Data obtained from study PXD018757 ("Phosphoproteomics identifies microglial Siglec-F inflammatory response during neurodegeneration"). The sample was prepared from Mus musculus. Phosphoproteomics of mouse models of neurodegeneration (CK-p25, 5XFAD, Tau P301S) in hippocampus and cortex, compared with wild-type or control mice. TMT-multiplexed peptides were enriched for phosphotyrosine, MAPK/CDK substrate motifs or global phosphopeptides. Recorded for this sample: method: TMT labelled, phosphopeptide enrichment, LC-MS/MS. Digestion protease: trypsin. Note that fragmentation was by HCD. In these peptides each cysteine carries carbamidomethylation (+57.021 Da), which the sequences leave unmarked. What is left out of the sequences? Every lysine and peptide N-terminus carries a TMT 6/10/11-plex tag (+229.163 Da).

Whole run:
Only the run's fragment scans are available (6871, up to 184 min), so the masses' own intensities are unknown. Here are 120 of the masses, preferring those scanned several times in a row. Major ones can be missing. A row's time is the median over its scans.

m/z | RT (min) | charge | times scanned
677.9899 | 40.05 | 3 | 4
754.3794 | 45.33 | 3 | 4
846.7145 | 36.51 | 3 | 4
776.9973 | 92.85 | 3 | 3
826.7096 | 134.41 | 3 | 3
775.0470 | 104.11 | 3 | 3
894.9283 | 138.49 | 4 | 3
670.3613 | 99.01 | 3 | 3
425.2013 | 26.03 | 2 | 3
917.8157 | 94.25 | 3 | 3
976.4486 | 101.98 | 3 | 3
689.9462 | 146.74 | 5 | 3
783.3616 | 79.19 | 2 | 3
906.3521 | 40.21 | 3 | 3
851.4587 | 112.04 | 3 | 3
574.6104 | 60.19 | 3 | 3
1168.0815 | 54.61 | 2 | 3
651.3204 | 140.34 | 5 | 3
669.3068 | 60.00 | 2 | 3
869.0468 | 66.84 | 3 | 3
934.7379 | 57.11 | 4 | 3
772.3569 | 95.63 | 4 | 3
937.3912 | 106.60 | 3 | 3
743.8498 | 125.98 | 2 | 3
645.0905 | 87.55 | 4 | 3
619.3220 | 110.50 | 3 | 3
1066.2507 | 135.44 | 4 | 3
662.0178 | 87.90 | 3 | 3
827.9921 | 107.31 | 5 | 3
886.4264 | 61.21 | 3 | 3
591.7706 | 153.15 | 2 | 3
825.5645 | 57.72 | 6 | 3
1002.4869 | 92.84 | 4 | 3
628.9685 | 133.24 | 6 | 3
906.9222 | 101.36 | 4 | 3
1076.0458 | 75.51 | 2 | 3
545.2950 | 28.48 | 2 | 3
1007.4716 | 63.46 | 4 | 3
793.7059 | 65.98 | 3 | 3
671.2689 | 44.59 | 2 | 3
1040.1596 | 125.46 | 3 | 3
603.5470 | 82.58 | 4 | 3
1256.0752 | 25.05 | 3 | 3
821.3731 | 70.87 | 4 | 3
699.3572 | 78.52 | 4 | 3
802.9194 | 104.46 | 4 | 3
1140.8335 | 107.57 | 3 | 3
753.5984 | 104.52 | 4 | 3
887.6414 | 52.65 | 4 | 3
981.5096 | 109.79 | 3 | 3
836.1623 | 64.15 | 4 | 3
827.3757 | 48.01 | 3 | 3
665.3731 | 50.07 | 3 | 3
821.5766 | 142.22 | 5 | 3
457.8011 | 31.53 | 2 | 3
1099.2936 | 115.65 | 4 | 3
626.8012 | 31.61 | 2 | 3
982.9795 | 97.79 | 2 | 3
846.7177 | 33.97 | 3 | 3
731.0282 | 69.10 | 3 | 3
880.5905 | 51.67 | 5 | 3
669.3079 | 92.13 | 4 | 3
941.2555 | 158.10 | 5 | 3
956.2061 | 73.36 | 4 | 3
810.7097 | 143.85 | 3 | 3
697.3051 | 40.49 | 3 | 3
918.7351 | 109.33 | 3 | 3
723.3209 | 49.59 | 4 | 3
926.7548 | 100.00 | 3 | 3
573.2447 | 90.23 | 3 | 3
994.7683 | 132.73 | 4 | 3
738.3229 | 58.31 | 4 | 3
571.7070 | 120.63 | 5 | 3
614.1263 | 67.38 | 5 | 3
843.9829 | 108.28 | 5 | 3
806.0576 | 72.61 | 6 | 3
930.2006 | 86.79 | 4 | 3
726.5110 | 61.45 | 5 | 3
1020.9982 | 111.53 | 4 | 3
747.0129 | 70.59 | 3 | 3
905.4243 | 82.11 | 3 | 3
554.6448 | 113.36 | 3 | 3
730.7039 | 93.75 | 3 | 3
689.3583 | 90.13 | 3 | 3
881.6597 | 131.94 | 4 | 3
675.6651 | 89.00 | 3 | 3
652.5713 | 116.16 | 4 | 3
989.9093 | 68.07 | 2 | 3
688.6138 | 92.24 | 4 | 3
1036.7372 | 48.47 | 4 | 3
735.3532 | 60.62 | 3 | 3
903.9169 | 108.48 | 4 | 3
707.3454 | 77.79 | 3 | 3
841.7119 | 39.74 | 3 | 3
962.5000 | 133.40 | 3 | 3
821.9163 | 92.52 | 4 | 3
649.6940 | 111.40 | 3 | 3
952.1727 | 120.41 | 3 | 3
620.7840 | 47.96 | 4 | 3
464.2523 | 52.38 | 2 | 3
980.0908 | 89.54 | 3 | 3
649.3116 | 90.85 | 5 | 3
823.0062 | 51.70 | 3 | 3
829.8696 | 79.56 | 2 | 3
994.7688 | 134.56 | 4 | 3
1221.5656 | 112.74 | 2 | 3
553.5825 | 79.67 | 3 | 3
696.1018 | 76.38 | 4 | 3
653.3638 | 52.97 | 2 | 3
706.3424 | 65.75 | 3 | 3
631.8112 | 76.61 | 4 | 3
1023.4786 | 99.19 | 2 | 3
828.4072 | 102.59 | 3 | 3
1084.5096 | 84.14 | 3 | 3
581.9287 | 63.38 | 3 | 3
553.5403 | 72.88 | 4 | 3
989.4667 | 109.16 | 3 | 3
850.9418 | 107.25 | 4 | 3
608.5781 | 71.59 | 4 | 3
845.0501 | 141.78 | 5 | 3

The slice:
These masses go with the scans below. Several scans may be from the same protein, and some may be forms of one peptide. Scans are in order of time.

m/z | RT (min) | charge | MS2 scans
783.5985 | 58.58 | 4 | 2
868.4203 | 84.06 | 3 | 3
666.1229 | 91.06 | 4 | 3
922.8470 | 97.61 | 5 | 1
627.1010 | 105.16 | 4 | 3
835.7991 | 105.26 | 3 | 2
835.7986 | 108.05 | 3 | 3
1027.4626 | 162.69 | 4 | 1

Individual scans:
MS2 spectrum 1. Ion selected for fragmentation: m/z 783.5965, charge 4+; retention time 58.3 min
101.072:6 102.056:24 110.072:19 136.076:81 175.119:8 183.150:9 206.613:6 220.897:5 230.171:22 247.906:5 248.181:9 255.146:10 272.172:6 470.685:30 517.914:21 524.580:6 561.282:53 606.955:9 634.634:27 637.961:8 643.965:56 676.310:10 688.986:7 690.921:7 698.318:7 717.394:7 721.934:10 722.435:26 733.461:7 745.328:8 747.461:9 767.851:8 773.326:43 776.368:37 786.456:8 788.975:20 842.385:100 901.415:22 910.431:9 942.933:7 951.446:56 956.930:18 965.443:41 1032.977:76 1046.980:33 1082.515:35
What it could be:
  RYEQSEEREDYSQYVPS(ph)DGTMPR [90%]
Explained peaks: 101.072 = imm. Q, 102.056 = imm. E, 136.076 = imm. Y, 175.119 = y1, 230.171 = whole tag, 255.146 = y2-NH3, 272.172 = y2, 470.685 = y8++, 517.914 = b10+++, 561.282 = y5, 643.965 = b13+++, 676.310 = y6, 698.318 = b14+++, 745.328 = y7-H3PO4, 767.851 = b10-NH3++, 776.368 = b10++, 842.385 = y8-H3PO4, 901.415 = b12++, 956.930 = b13-NH3++, 965.443 = b13++, 1046.980 = b14++

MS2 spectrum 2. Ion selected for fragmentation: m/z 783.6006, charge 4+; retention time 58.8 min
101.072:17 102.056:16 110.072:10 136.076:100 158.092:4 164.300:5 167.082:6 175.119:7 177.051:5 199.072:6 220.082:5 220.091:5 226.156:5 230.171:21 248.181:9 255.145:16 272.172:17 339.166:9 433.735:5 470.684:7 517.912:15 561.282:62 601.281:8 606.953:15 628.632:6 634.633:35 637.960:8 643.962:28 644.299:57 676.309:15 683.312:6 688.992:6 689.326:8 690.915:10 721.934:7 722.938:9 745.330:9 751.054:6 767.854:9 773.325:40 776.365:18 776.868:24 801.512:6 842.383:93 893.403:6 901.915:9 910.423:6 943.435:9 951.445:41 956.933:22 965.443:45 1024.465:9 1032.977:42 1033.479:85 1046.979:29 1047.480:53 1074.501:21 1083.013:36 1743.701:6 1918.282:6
The same precursor as scan 1. The peaks in common include scan 1's b13++, b13+++, b14++, y1, y2, y5, y6 and y8++.
What it could be:
  RYEQSEEREDYSQYVPS(ph)DGTMPR [90%]
Explained peaks: 101.072 = imm. Q, 102.056 = imm. E, 136.076 = imm. Y, 158.092 = y1-NH3, 175.119 = y1, 230.171 = whole tag, 255.145 = y2-NH3, 272.172 = y2, 470.684 = y8++, 517.912 = b10+++, 561.282 = y5, 601.281 = b12+++, 643.962 = b13+++, 644.299 = b13+++ 13C, 676.309 = y6, 745.330 = y7-H3PO4, 767.854 = b10-NH3++, 776.365 = b10++, 776.868 = b10++ 13C, 842.383 = y8-H3PO4, 956.933 = b13-NH3++, 965.443 = b13++, 1046.979 = b14++, 1047.480 = b14++ 13C

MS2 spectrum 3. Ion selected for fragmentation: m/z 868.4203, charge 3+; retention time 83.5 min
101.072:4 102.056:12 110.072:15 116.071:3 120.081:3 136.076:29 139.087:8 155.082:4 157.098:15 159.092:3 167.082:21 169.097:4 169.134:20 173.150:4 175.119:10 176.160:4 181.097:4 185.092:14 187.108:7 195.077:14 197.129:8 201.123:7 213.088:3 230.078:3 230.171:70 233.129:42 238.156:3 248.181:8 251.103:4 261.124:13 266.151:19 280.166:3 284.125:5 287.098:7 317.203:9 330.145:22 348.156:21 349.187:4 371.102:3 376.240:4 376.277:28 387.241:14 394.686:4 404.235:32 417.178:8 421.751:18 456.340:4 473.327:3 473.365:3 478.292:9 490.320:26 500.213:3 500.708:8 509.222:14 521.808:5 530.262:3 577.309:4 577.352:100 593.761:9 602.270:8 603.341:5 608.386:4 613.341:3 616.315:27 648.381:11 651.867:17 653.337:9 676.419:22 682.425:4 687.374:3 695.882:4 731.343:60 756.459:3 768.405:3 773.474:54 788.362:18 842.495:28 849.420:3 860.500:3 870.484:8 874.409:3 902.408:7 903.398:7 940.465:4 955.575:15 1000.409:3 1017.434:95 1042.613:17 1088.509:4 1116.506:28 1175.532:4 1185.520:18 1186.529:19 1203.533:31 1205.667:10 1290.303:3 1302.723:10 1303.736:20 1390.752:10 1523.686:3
What it could be:
  SSPDDGNDVSPYSLS(ph)PVSNK [99%]
Explained peaks: 136.076 = imm. Y, 157.098 = internal-SP-CO, 167.082 = internal-SP-H2O, 169.097 = internal-VS-H2O, 169.134 = internal-PV-CO, 185.092 = internal-SP, 187.108 = internal-VS, 197.129 = internal-PV, 201.123 = internal-SL, 213.088 = internal-PD, 230.078 = internal-ND, 230.171 = whole tag, 233.129 = internal-PY-CO, 251.103 = internal-YS, 261.124 = internal-PY, 287.098 = internal-DGN, 317.203 = b1, 330.145 = internal-SPY-H2O, 348.156 = internal-SPY, 376.240 = a2, 376.277 = y1, 387.241 = y5++, 404.235 = b2, 421.751 = y6-H3PO4++, 478.292 = y7-H3PO4++, 490.320 = y2, 521.808 = y8-H3PO4++, 577.352 = y3, 603.341 = y9-H3PO4++, 616.315 = b4, 651.867 = y10-H3PO4++, 676.419 = y4, 731.343 = b5, 773.474 = y5, 788.362 = b6, 842.495 = y6-H3PO4, 874.409 = a7, 902.408 = b7, 940.465 = y6, 955.575 = y7-H3PO4, 1000.409 = b8-NH3, 1017.434 = b8, 1042.613 = y8-H3PO4, 1088.509 = a9, 1116.506 = b9, 1175.532 = a10, 1185.520 = b10-H2O, 1186.529 = b10-H2O 13C, 1203.533 = b10, 1205.667 = y9-H3PO4, 1302.723 = y10-H3PO4

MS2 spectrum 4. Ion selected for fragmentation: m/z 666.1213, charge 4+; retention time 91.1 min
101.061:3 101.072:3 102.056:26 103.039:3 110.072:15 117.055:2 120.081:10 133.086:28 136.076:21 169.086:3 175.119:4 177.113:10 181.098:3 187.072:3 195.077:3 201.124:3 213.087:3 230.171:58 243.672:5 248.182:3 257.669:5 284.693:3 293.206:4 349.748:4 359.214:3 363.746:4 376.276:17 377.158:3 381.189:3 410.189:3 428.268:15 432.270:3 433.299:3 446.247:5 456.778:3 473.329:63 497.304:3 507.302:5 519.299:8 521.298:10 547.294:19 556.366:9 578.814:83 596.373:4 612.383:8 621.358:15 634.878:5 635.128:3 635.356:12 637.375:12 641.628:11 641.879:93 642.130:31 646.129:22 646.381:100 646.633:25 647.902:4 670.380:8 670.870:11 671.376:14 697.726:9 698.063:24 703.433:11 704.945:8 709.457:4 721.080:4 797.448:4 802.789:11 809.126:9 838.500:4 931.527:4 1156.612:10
What it could be:
  RQVLEGEDIAYKFT(ph)PK [99%]
Explained peaks: 101.072 = imm. Q, 102.056 = imm. E, 120.081 = imm. F, 136.076 = imm. Y, 230.171 = whole tag, 257.669 = b2++, 363.746 = b4++, 376.276 = y1, 428.268 = b5++, 456.778 = b6++, 473.329 = y2, 497.304 = b2-NH3, 521.298 = b7++, 556.366 = y3-H3PO4, 578.814 = b8++, 596.373 = b3-NH3, 612.383 = y6-H3PO4++, 635.356 = b9++, 641.628 = parent-H3PO4++++, 647.902 = y7-H3PO4++, 670.870 = b10++, 671.376 = b10++ 13C, 703.433 = y4-H3PO4, 709.457 = b4-NH3, 838.500 = b5-NH3, 1156.612 = b8

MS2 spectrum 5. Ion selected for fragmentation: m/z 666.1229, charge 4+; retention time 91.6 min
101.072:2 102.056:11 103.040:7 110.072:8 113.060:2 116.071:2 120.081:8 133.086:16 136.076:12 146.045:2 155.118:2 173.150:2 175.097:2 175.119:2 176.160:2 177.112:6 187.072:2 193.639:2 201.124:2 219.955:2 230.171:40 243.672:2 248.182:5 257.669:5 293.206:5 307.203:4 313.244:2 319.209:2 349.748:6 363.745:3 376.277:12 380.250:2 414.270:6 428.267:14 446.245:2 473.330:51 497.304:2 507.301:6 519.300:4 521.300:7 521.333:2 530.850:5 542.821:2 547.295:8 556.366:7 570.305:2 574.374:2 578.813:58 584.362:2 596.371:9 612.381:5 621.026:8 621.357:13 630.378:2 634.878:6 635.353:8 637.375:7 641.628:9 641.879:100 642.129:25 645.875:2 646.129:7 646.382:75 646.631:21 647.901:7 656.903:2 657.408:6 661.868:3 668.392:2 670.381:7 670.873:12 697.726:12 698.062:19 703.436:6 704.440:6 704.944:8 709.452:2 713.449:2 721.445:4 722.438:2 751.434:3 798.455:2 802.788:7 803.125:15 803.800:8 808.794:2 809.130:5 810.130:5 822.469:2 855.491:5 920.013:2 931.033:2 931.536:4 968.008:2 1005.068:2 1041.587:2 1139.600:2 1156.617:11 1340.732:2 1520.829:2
Same precursor as scan 4. Shared peaks include that scan's b5++, b7++, b8, b8++, b9++, b10++, y1 and y2.
What it could be:
  RQVLEGEDIAYKFT(ph)PK [99%]
Explained peaks: 101.072 = imm. Q, 102.056 = imm. E, 120.081 = imm. F, 136.076 = imm. Y, 193.639 = b1++, 230.171 = whole tag, 257.669 = b2++, 307.203 = b3++, 363.745 = b4++, 376.277 = y1, 428.267 = b5++, 473.330 = y2, 497.304 = b2-NH3, 521.300 = b7++, 530.850 = y5-H3PO4++, 556.366 = y3-H3PO4, 570.305 = b8-NH3++, 578.813 = b8++, 596.371 = b3-NH3, 612.381 = y6-H3PO4++, 621.026 = b12+++, 621.357 = b12+++ 13C, 635.353 = b9++, 641.628 = parent-H3PO4++++, 647.901 = y7-H3PO4++, 661.868 = parent-NH3++++, 670.873 = b10++, 703.436 = y4-H3PO4, 704.440 = y8-H3PO4++, 704.944 = y8-H3PO4++ 13C, 709.452 = b4-NH3, 931.033 = b12++, 1041.587 = b7, 1139.600 = b8-NH3, 1156.617 = b8, 1340.732 = b10

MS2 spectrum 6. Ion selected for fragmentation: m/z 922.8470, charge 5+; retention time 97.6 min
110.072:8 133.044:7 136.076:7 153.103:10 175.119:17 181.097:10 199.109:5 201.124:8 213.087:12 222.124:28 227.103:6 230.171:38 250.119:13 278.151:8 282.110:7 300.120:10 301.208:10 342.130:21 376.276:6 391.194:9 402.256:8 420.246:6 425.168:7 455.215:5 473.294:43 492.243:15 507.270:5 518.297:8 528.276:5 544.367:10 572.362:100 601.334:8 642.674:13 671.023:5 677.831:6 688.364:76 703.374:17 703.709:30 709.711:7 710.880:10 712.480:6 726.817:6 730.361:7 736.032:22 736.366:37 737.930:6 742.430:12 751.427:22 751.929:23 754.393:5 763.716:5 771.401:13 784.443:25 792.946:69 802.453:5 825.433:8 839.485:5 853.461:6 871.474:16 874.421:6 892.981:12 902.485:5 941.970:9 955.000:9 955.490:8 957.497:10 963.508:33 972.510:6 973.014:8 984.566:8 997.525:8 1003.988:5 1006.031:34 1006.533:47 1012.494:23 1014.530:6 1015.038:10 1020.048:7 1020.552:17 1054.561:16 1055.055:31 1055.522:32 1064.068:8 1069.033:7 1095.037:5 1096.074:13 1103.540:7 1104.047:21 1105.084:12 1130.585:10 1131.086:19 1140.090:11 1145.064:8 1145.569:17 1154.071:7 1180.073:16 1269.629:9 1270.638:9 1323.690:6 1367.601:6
What it could be: unassigned

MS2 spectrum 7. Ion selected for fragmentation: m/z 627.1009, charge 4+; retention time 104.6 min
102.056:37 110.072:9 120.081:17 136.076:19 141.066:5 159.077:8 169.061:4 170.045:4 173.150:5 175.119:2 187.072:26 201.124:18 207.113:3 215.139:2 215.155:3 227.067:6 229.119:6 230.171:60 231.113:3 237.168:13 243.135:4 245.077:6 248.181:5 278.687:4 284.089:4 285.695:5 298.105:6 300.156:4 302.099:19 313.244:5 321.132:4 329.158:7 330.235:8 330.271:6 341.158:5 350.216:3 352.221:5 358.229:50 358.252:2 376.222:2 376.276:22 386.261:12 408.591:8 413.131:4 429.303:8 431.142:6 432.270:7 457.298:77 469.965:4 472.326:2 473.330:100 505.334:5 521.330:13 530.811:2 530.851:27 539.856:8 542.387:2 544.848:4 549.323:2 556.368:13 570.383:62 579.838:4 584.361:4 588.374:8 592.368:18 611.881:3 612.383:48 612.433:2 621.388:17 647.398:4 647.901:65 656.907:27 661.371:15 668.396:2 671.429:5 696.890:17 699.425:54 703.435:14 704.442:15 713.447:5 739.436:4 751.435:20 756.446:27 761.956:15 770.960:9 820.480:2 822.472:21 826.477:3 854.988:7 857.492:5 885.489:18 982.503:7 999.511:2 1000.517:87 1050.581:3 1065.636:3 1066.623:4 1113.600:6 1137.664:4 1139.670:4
Relative to scan 4, this peptide measures about 156.08 Da lighter. The peaks in common include that scan's y1 and y2. Moved by the same mass: that scan's b8 to 1000.517 (b7 here).
What it could be:
  QVLEGEDIAYKFT(ph)PK [99%]
Explained peaks: 102.056 = imm. E, 120.081 = imm. F, 136.076 = imm. Y, 159.077 = internal-EG-CO, 169.061 = internal-EG-H2O, 187.072 = internal-EG, 201.124 = internal-DI-CO, 215.139 = internal-LE-CO, 227.067 = internal-ED-H2O, 229.119 = internal-DI, 230.171 = whole tag, 237.168 = y2++, 243.135 = internal-LE, 245.077 = internal-ED, 278.687 = y3-H3PO4++, 284.089 = internal-GED-H2O, 300.156 = internal-LEG, 302.099 = internal-GED, 330.235 = a1, 352.221 = y4-H3PO4++, 358.229 = b1, 376.276 = y1, 429.303 = a2, 431.142 = internal-EGED, 457.298 = b2, 473.330 = y2, 505.334 = internal-KF, 521.330 = internal-YK, 530.851 = y5-H3PO4++, 542.387 = a3, 556.368 = y3-H3PO4, 570.383 = b3, 579.838 = y5++, 592.368 = internal-AYK, 612.383 = y6-H3PO4++, 647.901 = y7-H3PO4++, 661.371 = y6++, 668.396 = internal-YKF, 671.429 = a4, 696.890 = y7++, 699.425 = b4, 703.435 = y4-H3PO4, 704.442 = y8-H3PO4++, 739.436 = internal-AYKF, 756.446 = b5, 761.956 = y9-H3PO4++, 826.477 = y10-H3PO4++, 854.988 = y11-H3PO4++, 857.492 = a6, 885.489 = b6, 982.503 = b7-H2O, 1000.517 = b7, 1113.600 = b8

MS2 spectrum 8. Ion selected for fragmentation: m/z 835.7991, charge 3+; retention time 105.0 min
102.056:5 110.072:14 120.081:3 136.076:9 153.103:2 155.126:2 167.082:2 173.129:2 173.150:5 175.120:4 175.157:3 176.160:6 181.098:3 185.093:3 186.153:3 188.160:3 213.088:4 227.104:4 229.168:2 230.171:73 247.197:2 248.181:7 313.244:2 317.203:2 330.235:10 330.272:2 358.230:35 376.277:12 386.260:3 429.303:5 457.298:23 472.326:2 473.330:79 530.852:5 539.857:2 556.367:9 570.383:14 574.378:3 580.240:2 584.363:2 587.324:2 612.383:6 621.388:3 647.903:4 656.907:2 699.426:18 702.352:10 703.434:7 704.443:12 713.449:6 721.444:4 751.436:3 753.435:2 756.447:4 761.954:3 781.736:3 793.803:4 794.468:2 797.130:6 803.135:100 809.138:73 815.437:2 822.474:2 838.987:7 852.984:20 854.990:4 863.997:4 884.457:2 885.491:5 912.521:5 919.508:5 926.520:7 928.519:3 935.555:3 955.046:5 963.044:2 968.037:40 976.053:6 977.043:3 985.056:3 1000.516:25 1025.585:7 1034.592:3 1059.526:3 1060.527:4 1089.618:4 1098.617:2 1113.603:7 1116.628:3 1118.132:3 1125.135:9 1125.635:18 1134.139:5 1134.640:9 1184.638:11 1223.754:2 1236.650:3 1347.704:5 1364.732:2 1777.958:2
The same neutral mass as scan 7, in a different charge state and at about the same time. Shared peaks include scan 7's b3, b4, b5, b6, b7, b8, y1 and y2.
What it could be:
  QVLEGEDIAYKFT(ph)PK [99%]
Explained peaks: 102.056 = imm. E, 120.081 = imm. F, 136.076 = imm. Y, 230.171 = whole tag, 330.235 = a1, 358.230 = b1, 376.277 = y1, 429.303 = a2, 457.298 = b2, 473.330 = y2, 530.852 = y5-H3PO4++, 556.367 = y3-H3PO4, 570.383 = b3, 612.383 = y6-H3PO4++, 647.903 = y7-H3PO4++, 699.426 = b4, 703.434 = y4-H3PO4, 704.443 = y8-H3PO4++, 753.435 = y8++, 756.447 = b5, 761.954 = y9-H3PO4++, 803.135 = parent-H3PO4+++, 852.984 = b11++, 854.990 = y11-H3PO4++, 885.491 = b6, 919.508 = y12-H3PO4++, 926.520 = b12++, 968.037 = b13-H3PO4++, 976.053 = y13-H3PO4++, 1000.516 = b7, 1025.585 = y14-H3PO4++, 1113.603 = b8, 1184.638 = b9, 1223.754 = y6-H3PO4, 1347.704 = b10

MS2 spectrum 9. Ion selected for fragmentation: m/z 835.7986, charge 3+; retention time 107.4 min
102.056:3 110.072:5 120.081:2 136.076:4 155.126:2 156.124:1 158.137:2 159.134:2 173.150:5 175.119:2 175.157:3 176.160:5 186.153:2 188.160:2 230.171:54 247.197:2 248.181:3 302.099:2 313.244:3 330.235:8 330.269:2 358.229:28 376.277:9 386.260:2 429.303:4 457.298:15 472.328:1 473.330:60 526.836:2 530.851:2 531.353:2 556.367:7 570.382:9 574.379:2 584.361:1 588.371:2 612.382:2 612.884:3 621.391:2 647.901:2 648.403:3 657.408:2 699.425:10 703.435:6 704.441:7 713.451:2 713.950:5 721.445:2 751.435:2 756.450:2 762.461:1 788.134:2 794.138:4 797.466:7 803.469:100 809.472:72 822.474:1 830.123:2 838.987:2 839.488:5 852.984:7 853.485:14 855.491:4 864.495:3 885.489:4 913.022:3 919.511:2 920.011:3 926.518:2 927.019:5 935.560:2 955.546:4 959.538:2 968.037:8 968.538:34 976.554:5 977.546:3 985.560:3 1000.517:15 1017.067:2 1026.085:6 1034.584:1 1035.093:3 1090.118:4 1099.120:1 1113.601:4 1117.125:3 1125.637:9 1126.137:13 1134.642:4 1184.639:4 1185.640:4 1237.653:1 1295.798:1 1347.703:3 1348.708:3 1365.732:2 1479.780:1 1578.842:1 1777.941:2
Same neutral mass as scan 7, at another charge, but 3 min later. Recurring here: that scan's b3, b4, b5, b6, b7, b8, y1 and y2.
What it could be:
  QVLEGEDIAYKFT(ph)PK [99%]
Explained peaks: 102.056 = imm. E, 120.081 = imm. F, 136.076 = imm. Y, 230.171 = whole tag, 302.099 = internal-GED, 330.235 = a1, 358.229 = b1, 376.277 = y1, 429.303 = a2, 457.298 = b2, 473.330 = y2, 530.851 = y5-H3PO4++, 556.367 = y3-H3PO4, 570.382 = b3, 612.382 = y6-H3PO4++, 612.884 = y6-H3PO4++ 13C, 647.901 = y7-H3PO4++, 648.403 = y7-H3PO4++ 13C, 699.425 = b4, 703.435 = y4-H3PO4, 704.441 = y8-H3PO4++, 756.450 = b5, 830.123 = parent-NH3+++, 852.984 = b11++, 853.485 = b11++ 13C, 885.489 = b6, 919.511 = y12-H3PO4++, 920.011 = y12-H3PO4++ 13C, 926.518 = b12++, 968.037 = b13-H3PO4++, 1000.517 = b7, 1113.601 = b8, 1184.639 = b9, 1185.640 = b9 13C, 1347.703 = b10, 1348.708 = b10 13C

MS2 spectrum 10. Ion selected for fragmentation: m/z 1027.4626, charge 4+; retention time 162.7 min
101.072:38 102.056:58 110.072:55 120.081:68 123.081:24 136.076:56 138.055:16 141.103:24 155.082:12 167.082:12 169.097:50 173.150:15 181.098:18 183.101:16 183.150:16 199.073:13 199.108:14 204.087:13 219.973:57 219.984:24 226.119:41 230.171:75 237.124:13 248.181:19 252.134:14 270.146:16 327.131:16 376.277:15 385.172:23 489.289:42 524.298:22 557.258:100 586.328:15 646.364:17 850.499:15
What it could be: no reliable match

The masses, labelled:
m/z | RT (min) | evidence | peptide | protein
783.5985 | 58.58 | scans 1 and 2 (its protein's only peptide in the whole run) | RYEQSEEREDYSQYVPS(ph)DGTMPR | Rims2 (rests on one peptide)
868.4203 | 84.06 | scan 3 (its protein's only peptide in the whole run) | SSPDDGNDVSPYSLS(ph)PVSNK | Fzr1 (rests on one peptide)
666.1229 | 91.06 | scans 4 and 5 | RQVLEGEDIAYKFT(ph)PK | Lmnb2
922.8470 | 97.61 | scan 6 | no label | -
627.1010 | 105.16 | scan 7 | QVLEGEDIAYKFT(ph)PK | Lmnb2
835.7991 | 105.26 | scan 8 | QVLEGEDIAYKFT(ph)PK | Lmnb2
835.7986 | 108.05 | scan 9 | QVLEGEDIAYKFT(ph)PK | Lmnb2
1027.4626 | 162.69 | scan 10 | no label | -

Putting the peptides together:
- Scans 4, 5, 7, 8 and 9: 2 peptides of Lamin-B2 (Lmnb2, P21619). These scans cover residues 481-496 of its 596 residues.